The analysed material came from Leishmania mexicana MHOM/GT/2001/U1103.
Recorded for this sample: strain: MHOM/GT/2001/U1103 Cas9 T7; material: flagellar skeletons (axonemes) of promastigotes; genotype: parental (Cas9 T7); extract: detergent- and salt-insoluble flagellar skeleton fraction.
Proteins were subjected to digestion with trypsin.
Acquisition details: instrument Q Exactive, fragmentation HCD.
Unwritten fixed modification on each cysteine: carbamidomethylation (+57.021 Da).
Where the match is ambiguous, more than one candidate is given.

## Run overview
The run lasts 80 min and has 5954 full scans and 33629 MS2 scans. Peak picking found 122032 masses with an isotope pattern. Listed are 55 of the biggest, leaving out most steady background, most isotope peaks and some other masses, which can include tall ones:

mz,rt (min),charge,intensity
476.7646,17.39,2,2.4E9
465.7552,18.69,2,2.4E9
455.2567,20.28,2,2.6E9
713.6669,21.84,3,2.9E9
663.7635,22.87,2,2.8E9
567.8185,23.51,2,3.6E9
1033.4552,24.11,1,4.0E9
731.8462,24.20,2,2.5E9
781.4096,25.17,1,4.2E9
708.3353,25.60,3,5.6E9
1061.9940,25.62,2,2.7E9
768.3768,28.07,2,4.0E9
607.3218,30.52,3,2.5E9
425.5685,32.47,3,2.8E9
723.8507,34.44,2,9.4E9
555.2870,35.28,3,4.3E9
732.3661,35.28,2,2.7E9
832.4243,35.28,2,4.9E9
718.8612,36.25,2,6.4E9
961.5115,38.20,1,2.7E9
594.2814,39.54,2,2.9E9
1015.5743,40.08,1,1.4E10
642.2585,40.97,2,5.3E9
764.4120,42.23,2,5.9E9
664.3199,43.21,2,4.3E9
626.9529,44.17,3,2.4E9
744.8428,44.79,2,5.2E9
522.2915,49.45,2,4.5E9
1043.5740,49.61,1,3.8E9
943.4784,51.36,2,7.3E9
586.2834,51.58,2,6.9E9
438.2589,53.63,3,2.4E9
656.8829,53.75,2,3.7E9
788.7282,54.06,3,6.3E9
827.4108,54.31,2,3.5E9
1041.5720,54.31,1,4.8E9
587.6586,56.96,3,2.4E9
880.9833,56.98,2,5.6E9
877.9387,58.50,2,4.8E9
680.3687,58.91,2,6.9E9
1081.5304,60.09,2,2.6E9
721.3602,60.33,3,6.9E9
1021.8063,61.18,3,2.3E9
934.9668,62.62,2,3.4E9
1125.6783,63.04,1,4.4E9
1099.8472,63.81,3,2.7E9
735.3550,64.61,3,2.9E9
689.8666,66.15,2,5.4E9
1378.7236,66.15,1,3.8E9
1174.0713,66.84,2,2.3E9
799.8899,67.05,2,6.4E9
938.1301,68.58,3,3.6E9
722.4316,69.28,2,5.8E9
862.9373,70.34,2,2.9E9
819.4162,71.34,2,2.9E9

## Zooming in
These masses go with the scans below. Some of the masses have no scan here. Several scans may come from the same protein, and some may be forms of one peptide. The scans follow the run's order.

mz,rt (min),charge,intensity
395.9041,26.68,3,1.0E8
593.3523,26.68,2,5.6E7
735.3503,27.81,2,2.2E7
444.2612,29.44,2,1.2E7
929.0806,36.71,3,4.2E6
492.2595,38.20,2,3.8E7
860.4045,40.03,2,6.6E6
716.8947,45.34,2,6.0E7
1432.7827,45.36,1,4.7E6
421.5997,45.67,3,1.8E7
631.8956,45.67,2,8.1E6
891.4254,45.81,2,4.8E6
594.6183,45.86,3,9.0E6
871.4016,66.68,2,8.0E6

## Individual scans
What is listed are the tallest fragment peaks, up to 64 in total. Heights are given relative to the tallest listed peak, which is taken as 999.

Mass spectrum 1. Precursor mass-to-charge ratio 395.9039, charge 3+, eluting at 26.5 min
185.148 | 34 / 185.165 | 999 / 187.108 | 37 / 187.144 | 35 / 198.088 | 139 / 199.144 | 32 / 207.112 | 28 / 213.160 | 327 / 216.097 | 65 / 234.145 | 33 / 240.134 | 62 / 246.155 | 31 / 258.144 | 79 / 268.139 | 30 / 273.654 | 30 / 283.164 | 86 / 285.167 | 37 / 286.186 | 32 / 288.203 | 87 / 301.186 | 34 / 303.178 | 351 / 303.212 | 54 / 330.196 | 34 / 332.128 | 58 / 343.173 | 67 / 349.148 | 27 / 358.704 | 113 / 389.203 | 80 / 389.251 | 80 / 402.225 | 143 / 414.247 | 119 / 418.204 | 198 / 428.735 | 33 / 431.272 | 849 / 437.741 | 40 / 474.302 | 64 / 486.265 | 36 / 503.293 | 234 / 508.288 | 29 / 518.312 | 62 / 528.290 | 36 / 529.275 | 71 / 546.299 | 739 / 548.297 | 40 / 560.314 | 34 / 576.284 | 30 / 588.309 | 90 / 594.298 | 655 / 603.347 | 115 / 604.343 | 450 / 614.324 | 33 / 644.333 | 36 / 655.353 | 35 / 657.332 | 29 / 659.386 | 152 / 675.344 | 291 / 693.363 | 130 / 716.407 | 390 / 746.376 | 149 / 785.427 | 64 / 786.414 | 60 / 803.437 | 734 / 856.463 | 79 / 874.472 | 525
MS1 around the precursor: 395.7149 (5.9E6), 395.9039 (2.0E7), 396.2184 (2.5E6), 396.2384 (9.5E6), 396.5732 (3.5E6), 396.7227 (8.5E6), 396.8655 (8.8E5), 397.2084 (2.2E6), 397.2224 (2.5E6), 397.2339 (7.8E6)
Fragment annotation:
303.212  y2+
431.272  y4+
546.299  y5+
273.654  y5++
659.386  y6+
330.196  y6++
716.407  y7+
358.704  y7++
803.437  y8+
402.225  y8++
874.472  y9+
437.741  y9++
213.160  b2+
286.186  y2-NH3+
414.247  y4-NH3+
528.290  y5-H2O+
529.275  y5-NH3+
785.427  y8-H2O+
786.414  y8-NH3+
856.463  y9-H2O+
428.735  y9-H2O++
185.165  a2+
198.088  ASG-H2O internal
216.097  ASG internal
240.134  VAS-H2O internal
258.144  VAS internal
285.167  GAR internal
Proposed peptides:
  VIVASGLDGARK	very strong
Source protein: 3-oxo-5-alpha-steroid 4-dehydrogenase (LMXM_25_1770, E9AXQ9)

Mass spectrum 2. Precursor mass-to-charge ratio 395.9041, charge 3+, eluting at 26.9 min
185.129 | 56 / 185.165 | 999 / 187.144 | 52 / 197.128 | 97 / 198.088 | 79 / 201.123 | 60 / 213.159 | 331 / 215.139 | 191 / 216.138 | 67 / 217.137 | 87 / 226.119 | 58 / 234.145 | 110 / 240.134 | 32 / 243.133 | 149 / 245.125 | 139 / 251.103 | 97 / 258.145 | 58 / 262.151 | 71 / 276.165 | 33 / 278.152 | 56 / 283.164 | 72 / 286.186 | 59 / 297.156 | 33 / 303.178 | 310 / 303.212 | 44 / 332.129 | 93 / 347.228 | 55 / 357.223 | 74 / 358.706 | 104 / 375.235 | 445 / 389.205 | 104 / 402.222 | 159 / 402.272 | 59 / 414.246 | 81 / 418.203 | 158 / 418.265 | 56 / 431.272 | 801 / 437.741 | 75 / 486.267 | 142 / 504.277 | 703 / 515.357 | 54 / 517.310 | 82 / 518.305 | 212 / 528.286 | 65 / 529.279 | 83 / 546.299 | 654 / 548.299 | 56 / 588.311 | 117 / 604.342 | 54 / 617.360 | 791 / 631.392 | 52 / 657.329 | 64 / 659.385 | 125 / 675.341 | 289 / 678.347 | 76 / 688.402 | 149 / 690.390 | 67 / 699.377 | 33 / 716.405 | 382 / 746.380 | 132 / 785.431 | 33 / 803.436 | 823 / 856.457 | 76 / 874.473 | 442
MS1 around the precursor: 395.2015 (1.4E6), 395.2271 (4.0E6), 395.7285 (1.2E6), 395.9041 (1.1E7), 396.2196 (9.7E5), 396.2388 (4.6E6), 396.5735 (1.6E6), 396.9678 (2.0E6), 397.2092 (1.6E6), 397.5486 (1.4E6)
The same precursor as scan 1 and at about the same time. The peaks in common include that scan's y5+, y6+, y7+, y7++, y8+, y8++, y9+ and y9++.
Fragment annotation:
303.212  y2+
431.272  y4+
216.138  y4++
546.299  y5+
659.385  y6+
716.405  y7+
358.706  y7++
803.436  y8+
402.222  y8++
874.473  y9+
437.741  y9++
213.159  b2+
286.186  y2-NH3+
357.223  y3-NH3+
414.246  y4-NH3+
528.286  y5-H2O+
699.377  y7-NH3+
785.431  y8-H2O+
856.457  y9-H2O+
185.165  a2+
240.134  VAS-H2O internal
258.145  VAS internal
Proposed peptides:
  VIVASGLDGARK	very strong
Source protein: 3-oxo-5-alpha-steroid 4-dehydrogenase (LMXM_25_1770, E9AXQ9)

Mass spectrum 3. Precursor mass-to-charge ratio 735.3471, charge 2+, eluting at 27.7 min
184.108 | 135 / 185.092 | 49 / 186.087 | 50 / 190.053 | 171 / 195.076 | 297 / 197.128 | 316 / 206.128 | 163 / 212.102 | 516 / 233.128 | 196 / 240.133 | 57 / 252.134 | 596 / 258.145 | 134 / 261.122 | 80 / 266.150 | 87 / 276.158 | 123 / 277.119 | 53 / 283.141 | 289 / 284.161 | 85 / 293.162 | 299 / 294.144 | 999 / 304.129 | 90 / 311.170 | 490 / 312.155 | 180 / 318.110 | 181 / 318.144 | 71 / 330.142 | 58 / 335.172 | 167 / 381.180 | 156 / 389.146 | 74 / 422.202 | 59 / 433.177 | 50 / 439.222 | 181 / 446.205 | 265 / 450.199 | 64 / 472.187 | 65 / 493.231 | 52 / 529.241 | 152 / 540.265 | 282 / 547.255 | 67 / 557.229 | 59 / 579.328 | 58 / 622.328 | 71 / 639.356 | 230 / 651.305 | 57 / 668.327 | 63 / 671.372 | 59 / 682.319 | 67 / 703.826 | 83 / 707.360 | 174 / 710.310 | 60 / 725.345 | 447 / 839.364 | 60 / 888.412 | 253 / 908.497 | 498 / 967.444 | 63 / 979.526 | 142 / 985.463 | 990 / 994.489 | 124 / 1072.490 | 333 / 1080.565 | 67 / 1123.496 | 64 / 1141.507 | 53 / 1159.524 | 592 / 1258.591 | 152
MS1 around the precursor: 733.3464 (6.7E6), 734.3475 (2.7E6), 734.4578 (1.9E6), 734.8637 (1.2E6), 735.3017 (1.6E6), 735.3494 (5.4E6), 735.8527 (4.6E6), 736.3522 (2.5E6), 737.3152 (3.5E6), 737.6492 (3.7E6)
Fragment annotation:
276.158  y2+
439.222  y3+
540.265  y4+
668.327  y5+
725.345  y6+
888.412  y7+
985.463  y8+
493.231  y8++
1072.490  y9+
1159.524  y10+
1258.591  y11+
212.102  b2+
311.170  b3+
258.145  y2-H2O+
651.305  y5-NH3+
967.444  y8-H2O+
1141.507  y10-H2O+
195.076  b2-NH3+
293.162  b3-H2O+
294.144  b3-NH3+
381.180  b4-NH3+
184.108  a2+
185.092  SP internal
186.087  GQ internal
197.128  PV internal
233.128  PY-CO internal
261.122  PY internal
266.150  PVS-H2O internal
284.161  PVS internal
318.144  PYG internal
446.205  PYGQ internal
450.199  YGQT internal
710.310  PYGQTY internal
Proposed peptides:
  NPVSSPYGQTYEK	very strong
Source protein: U-box domain protein (LMXM_08_29_0780, E9AM00)

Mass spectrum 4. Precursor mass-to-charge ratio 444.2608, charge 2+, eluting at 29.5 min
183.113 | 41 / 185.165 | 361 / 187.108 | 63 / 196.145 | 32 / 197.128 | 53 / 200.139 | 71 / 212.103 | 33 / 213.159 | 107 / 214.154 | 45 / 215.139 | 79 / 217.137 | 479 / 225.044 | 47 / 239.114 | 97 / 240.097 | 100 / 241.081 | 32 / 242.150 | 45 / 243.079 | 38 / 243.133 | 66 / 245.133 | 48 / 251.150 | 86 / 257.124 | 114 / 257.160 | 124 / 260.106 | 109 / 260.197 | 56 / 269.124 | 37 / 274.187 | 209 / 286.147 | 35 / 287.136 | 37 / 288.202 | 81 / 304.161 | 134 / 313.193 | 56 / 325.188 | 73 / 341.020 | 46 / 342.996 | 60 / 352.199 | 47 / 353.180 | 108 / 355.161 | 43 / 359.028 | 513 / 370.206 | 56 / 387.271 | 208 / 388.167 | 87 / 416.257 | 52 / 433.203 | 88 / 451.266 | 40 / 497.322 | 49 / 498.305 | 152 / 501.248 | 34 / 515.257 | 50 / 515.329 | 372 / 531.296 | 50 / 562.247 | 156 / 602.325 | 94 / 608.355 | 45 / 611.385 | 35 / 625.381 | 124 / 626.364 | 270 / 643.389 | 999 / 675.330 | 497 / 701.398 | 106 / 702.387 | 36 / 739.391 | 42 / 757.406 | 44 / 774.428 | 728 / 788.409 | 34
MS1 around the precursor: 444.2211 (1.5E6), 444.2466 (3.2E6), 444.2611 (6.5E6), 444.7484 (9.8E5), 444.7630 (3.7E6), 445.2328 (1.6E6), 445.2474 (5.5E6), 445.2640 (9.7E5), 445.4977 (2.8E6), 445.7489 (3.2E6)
Fragment annotation:
274.187  y2+
387.271  y3+
515.329  y4+
643.389  y5+
774.428  y6+
245.133  b2+
501.248  b4+
257.160  y2-NH3+
497.322  y4-H2O+
498.305  y4-NH3+
626.364  y5-NH3+
757.406  y6-NH3+
217.137  a2+
185.165  IV-CO internal
213.159  IV internal
214.154  QI-CO internal
242.150  QI internal
257.124  QQ internal
260.106  MQ internal
370.206  QQI internal
388.167  MQQ internal
Proposed peptides:
  IMQQIVR	very strong
Source protein: U-box domain protein (LMXM_08_29_0780, E9AM00)

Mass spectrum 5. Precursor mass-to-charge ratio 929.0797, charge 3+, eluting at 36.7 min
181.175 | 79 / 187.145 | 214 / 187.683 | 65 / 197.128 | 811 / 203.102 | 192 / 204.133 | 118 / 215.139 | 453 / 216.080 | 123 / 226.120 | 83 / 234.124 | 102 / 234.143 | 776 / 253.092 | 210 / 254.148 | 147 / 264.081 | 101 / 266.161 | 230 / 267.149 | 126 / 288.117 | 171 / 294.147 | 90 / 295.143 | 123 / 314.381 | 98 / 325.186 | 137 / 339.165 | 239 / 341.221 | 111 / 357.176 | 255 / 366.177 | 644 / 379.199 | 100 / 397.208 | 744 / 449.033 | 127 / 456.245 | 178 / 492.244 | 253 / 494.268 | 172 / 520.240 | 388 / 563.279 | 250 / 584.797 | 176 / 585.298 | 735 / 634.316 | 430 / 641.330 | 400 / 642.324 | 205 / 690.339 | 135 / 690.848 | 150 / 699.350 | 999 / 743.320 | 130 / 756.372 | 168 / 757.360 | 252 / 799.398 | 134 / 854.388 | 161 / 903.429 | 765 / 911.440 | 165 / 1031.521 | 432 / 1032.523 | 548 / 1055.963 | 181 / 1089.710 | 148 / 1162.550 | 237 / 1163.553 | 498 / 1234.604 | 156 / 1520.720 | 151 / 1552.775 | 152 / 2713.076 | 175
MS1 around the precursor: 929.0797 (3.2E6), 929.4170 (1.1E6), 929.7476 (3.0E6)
Fragment annotation:
204.133  y2+
492.244  y5+
563.279  y6+
634.316  y7+
854.388  y9+
1055.963  y20++
215.139  b2+
197.128  b2-H2O+
187.145  a2+
Proposed peptides:
  LTEGSDAGEYYEDRGSSLGYAASNSGK as its M+1 isotope	strong
Source protein: Abnormal spindle-like microcephaly-associated protein ASH domain-containing protein (LMXM_25_1350, E9AXL4)

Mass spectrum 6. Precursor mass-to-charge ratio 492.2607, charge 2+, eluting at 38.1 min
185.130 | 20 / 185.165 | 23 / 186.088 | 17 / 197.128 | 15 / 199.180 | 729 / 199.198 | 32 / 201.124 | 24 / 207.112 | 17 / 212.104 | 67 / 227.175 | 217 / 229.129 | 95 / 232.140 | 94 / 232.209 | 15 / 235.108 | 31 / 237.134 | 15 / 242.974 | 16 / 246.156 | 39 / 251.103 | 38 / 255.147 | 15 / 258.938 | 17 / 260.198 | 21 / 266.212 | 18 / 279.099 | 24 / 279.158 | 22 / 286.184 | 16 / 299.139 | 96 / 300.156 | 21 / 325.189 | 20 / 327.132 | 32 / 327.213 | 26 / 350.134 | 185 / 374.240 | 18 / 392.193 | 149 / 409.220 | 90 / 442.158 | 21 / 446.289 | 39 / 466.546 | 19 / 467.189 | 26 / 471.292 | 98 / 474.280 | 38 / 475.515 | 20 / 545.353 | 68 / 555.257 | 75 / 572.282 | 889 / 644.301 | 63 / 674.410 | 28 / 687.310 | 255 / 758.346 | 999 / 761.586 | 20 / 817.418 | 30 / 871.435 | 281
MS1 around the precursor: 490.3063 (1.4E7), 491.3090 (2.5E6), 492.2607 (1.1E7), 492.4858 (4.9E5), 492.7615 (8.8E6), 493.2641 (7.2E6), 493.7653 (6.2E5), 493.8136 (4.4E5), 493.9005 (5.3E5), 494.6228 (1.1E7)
Fragment annotation: no assignments
Proposed peptides: not identified

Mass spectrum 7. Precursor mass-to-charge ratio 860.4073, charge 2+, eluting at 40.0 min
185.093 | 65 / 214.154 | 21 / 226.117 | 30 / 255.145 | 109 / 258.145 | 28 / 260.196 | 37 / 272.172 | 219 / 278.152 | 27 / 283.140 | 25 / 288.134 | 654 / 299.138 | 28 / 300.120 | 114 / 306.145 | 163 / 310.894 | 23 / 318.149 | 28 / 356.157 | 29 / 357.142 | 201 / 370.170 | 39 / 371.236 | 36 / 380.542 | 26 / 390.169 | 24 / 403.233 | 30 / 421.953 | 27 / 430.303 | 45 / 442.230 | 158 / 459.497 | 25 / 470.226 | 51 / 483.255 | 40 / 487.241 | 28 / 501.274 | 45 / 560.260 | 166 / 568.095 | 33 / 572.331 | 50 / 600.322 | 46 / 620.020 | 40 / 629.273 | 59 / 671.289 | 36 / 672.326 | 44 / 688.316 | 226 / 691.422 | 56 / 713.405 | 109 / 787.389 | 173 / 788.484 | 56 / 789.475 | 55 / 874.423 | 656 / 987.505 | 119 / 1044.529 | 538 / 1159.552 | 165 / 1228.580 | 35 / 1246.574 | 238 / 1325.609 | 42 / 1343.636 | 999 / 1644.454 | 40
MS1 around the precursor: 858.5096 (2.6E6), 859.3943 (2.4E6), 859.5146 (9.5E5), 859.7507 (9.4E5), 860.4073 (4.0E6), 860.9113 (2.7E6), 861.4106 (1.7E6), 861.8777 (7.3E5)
Fragment annotation:
272.172  y2+
560.260  y4+
688.316  y5+
787.389  y6+
874.423  y7+
987.505  y8+
1044.529  y9+
1159.552  y10+
1246.574  y11+
1343.636  y12+
672.326  y12++
306.145  b3+
255.145  y2-NH3+
671.289  y5-NH3+
1228.580  y11-H2O+
288.134  b3-H2O+
278.152  a3+
185.093  PS internal
226.117  QP internal
258.145  GIS internal
300.120  PSD internal
357.142  PSDG internal
470.226  PSDGI internal
Proposed peptides:
  ASFAPSDGISVQCQPR	very strong
Source protein: Abnormal spindle-like microcephaly-associated protein ASH domain-containing protein (LMXM_25_1350, E9AXL4)

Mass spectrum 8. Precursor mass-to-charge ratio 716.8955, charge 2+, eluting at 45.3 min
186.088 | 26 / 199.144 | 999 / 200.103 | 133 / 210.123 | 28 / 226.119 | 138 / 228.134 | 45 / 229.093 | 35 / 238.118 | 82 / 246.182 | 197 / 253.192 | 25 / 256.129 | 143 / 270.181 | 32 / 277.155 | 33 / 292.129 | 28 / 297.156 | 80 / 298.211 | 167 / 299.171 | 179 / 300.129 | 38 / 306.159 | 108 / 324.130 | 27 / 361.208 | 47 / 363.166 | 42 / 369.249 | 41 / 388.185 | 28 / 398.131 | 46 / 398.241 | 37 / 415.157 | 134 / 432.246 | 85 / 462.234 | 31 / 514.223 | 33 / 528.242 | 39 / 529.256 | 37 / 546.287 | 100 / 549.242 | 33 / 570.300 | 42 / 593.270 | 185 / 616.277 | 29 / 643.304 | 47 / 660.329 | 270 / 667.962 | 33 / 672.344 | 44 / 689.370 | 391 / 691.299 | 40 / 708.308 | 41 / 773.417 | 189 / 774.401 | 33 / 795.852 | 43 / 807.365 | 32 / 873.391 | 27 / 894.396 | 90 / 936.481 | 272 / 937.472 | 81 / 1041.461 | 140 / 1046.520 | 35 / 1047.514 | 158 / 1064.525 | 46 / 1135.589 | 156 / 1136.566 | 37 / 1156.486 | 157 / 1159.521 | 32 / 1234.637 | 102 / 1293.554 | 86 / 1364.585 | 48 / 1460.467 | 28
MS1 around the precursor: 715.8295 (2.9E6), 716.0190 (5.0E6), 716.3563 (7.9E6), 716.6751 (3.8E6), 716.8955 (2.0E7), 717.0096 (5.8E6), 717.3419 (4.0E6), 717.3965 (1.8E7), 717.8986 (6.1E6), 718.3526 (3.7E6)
Fragment annotation:
246.182  y2+
361.208  y3+
432.246  y4+
546.287  y5+
660.329  y6+
773.417  y7+
936.481  y8+
1064.525  y9+
1135.589  y10+
1234.637  y11+
199.144  b2+
298.211  b3+
369.249  b4+
529.256  y5-NH3+
643.304  y6-NH3+
1046.520  y9-H2O+
1047.514  y9-NH3+
186.088  NA internal
200.103  AQ internal
228.134  LN internal
229.093  NN internal
270.181  VVA internal
277.155  YL internal
292.129  QY internal
299.171  VAQ internal
300.129  NNA internal
363.166  AQY internal
398.241  VVAQ internal
415.157  NNAD internal
462.234  VAQY internal
Proposed peptides:
  VVVAQYLNNADVK	very strong
Source protein: U-box domain protein (LMXM_08_29_0780, E9AM00)
Another precursor seems to contribute: ATTATLPQAHDFSVDSAEMR/3 at m/z 716.67, with y2+ 306.159, y5+ 593.270, y7+ 807.365, y8+ 894.396, y9+ 1041.461, y10+ 1156.486, y11+ 1293.554, y12+ 1364.585

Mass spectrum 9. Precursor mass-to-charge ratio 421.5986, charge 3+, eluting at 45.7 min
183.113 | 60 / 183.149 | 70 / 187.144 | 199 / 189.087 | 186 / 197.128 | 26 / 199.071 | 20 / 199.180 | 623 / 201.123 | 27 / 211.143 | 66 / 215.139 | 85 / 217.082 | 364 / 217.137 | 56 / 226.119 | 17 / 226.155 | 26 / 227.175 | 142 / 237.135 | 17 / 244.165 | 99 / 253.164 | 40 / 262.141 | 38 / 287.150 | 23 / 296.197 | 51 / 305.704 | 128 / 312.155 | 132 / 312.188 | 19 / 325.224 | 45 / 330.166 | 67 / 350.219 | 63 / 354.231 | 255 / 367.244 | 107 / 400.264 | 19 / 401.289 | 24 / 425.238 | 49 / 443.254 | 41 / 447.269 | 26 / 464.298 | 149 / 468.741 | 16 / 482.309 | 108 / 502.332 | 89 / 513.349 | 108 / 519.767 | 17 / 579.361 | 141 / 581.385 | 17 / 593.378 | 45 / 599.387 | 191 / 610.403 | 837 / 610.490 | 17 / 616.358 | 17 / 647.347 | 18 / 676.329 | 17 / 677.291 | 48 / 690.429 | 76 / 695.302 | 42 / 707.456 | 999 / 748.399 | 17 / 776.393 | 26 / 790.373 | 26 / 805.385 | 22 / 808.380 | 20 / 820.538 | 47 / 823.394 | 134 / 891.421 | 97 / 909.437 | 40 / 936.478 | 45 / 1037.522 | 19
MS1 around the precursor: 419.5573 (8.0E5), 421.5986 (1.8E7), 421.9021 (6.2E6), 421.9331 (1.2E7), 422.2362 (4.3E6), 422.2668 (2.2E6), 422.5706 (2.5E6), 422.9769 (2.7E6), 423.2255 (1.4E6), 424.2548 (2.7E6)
Fragment annotation:
244.165  y2+
400.264  y3+
513.349  y4+
610.403  y5+
305.704  y5++
707.456  y6+
354.231  y6++
820.538  y7+
227.175  b2+
226.155  y2-H2O+
593.378  y5-NH3+
690.429  y6-NH3+
296.197  b3-H2O+
425.238  b4-H2O+
199.180  a2+
183.113  LS-H2O internal
183.149  IP-CO internal
189.087  SE-CO internal
199.071  SE-H2O internal
201.123  LS internal
211.143  IP internal
217.082  SE internal
312.155  LSE-H2O internal
330.166  LSE internal
367.244  PLR internal
464.298  PPLR internal
Proposed peptides:
  LLSEIPPLRPK	very strong
Source protein: U-box domain protein (LMXM_08_29_0780, E9AM00)

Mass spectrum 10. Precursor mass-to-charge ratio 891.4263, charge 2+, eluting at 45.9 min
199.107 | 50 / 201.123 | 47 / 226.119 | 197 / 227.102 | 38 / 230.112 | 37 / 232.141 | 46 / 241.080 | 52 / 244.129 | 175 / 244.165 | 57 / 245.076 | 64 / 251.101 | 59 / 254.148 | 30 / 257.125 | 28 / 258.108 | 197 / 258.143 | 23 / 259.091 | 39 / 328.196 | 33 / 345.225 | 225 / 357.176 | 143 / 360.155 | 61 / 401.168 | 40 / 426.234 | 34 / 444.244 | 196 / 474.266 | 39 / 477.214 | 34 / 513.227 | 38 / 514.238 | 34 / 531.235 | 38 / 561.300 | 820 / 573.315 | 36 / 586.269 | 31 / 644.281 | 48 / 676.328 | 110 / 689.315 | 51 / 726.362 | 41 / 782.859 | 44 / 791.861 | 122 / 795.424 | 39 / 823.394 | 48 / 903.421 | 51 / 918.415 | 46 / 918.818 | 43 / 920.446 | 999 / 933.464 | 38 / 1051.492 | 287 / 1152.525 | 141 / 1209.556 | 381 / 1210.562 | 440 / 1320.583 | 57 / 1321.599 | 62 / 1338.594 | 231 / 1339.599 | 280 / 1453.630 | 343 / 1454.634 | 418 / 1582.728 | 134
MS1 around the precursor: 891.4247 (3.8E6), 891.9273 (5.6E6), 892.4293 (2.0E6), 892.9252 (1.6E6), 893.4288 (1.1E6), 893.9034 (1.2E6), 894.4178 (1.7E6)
Fragment annotation:
232.141  y2+
345.225  y3+
474.266  y4+
561.300  y5+
676.328  y6+
823.394  y7+
920.446  y8+
1051.492  y9+
1152.525  y10+
1209.556  y11+
1338.594  y12+
1453.630  y13+
201.123  b2+
444.244  b4+
328.196  y3-NH3+
903.421  y8-NH3+
1320.583  y12-H2O+
782.859  y14-NH3++
426.234  b4-H2O+
244.129  KD internal
245.076  DE internal
360.155  PFD internal
477.214  TMPF internal
689.315  PFDSEL internal
1210.562  y11+ iso1
1339.599  y12+ iso1
1454.634  y13+ iso1
Proposed peptides:
  SIKDEGTMPFDSELGR	very strong
Source protein: U-box domain protein (LMXM_08_29_0780, E9AM00)

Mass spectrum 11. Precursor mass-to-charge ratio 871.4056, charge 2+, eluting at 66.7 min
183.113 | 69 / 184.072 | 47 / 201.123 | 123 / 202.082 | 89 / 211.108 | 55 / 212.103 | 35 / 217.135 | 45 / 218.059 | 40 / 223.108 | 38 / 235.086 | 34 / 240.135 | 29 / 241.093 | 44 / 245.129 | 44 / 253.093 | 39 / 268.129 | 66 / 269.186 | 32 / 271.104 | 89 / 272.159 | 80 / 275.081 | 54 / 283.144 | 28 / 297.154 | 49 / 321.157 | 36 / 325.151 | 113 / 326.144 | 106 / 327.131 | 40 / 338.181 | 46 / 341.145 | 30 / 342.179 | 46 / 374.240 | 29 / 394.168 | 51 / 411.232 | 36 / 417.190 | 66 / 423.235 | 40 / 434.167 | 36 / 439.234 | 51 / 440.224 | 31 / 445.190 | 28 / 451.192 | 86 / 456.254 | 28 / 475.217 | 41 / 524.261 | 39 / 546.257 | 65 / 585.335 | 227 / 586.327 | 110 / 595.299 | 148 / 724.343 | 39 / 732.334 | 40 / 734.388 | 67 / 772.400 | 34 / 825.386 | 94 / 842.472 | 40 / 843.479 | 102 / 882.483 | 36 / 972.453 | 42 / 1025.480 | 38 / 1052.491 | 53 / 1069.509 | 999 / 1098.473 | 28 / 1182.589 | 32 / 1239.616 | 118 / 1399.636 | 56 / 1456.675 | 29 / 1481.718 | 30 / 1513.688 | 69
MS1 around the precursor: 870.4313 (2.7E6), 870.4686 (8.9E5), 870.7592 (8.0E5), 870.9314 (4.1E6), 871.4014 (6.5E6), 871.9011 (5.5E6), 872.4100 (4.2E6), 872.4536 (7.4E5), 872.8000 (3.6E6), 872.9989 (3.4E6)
Fragment annotation:
338.181  y2+
524.261  y3+
595.299  y4+
724.343  y5+
825.386  y6+
972.453  y7+
1069.509  y8+
1182.589  y9+
1239.616  y10+
1399.636  y11+
1456.675  y12+
1513.688  y13+
321.157  y2-NH3+
1052.491  y8-NH3+
211.108  b2-H2O+
268.129  b3-H2O+
325.151  b4-H2O+
201.123  a2+
217.135  PF-CO internal
218.059  GC internal
245.129  PF internal
275.081  GGC internal
475.217  PFTE internal
546.257  PFTEA internal
732.334  PFTEAW internal
Proposed peptides:
  EVGGCGLPFTEAWYR	very strong
Source protein: U-box domain protein (LMXM_08_29_0780, E9AM00)

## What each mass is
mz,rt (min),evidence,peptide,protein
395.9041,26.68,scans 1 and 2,VIVASGLDGARK,3-oxo-5-alpha-steroid 4-dehydrogenase (E9AXQ9)
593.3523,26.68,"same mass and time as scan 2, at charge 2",VIVASGLDGARK,3-oxo-5-alpha-steroid 4-dehydrogenase (E9AXQ9)
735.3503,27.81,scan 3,NPVSSPYGQTYEK,U-box domain protein (E9AM00)
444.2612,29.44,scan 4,IMQQIVR,U-box domain protein (E9AM00)
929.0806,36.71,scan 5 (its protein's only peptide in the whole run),LTEGSDAGEYYEDRGSSLGYAASNSGK as its M+1 isotope,Abnormal spindle-like microcephaly-associated protein ASH domain-containing protein (E9AXL4) (rests on one peptide)
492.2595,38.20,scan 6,no label,-
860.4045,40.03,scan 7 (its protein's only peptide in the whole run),ASFAPSDGISVQCQPR,Abnormal spindle-like microcephaly-associated protein ASH domain-containing protein (E9AXL4) (rests on one peptide)
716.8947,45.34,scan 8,VVVAQYLNNADVK,U-box domain protein (E9AM00)
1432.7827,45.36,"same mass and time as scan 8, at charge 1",VVVAQYLNNADVK,U-box domain protein (E9AM00)
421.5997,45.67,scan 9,LLSEIPPLRPK,U-box domain protein (E9AM00)
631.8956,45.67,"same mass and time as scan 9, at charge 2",LLSEIPPLRPK,U-box domain protein (E9AM00)
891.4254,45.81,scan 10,SIKDEGTMPFDSELGR,U-box domain protein (E9AM00)
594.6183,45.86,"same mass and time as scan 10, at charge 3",SIKDEGTMPFDSELGR,U-box domain protein (E9AM00)
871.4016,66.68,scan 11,EVGGCGLPFTEAWYR,U-box domain protein (E9AM00)

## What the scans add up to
- Scans 3, 4, 8, 9, 10 and 11: 6 peptides of U-box domain protein (LMXM_08_29_0780, E9AM00). These scans cover residues 55-67, 108-123, 411-425, 476-486, 531-543 and 579-585 of its 601 residues.
- Scans 5 and 7: 2 peptides of Abnormal spindle-like microcephaly-associated protein ASH domain-containing protein (LMXM_25_1350, E9AXL4). These scans cover residues 1111-1126 and 1916-1942 of its 2571 residues.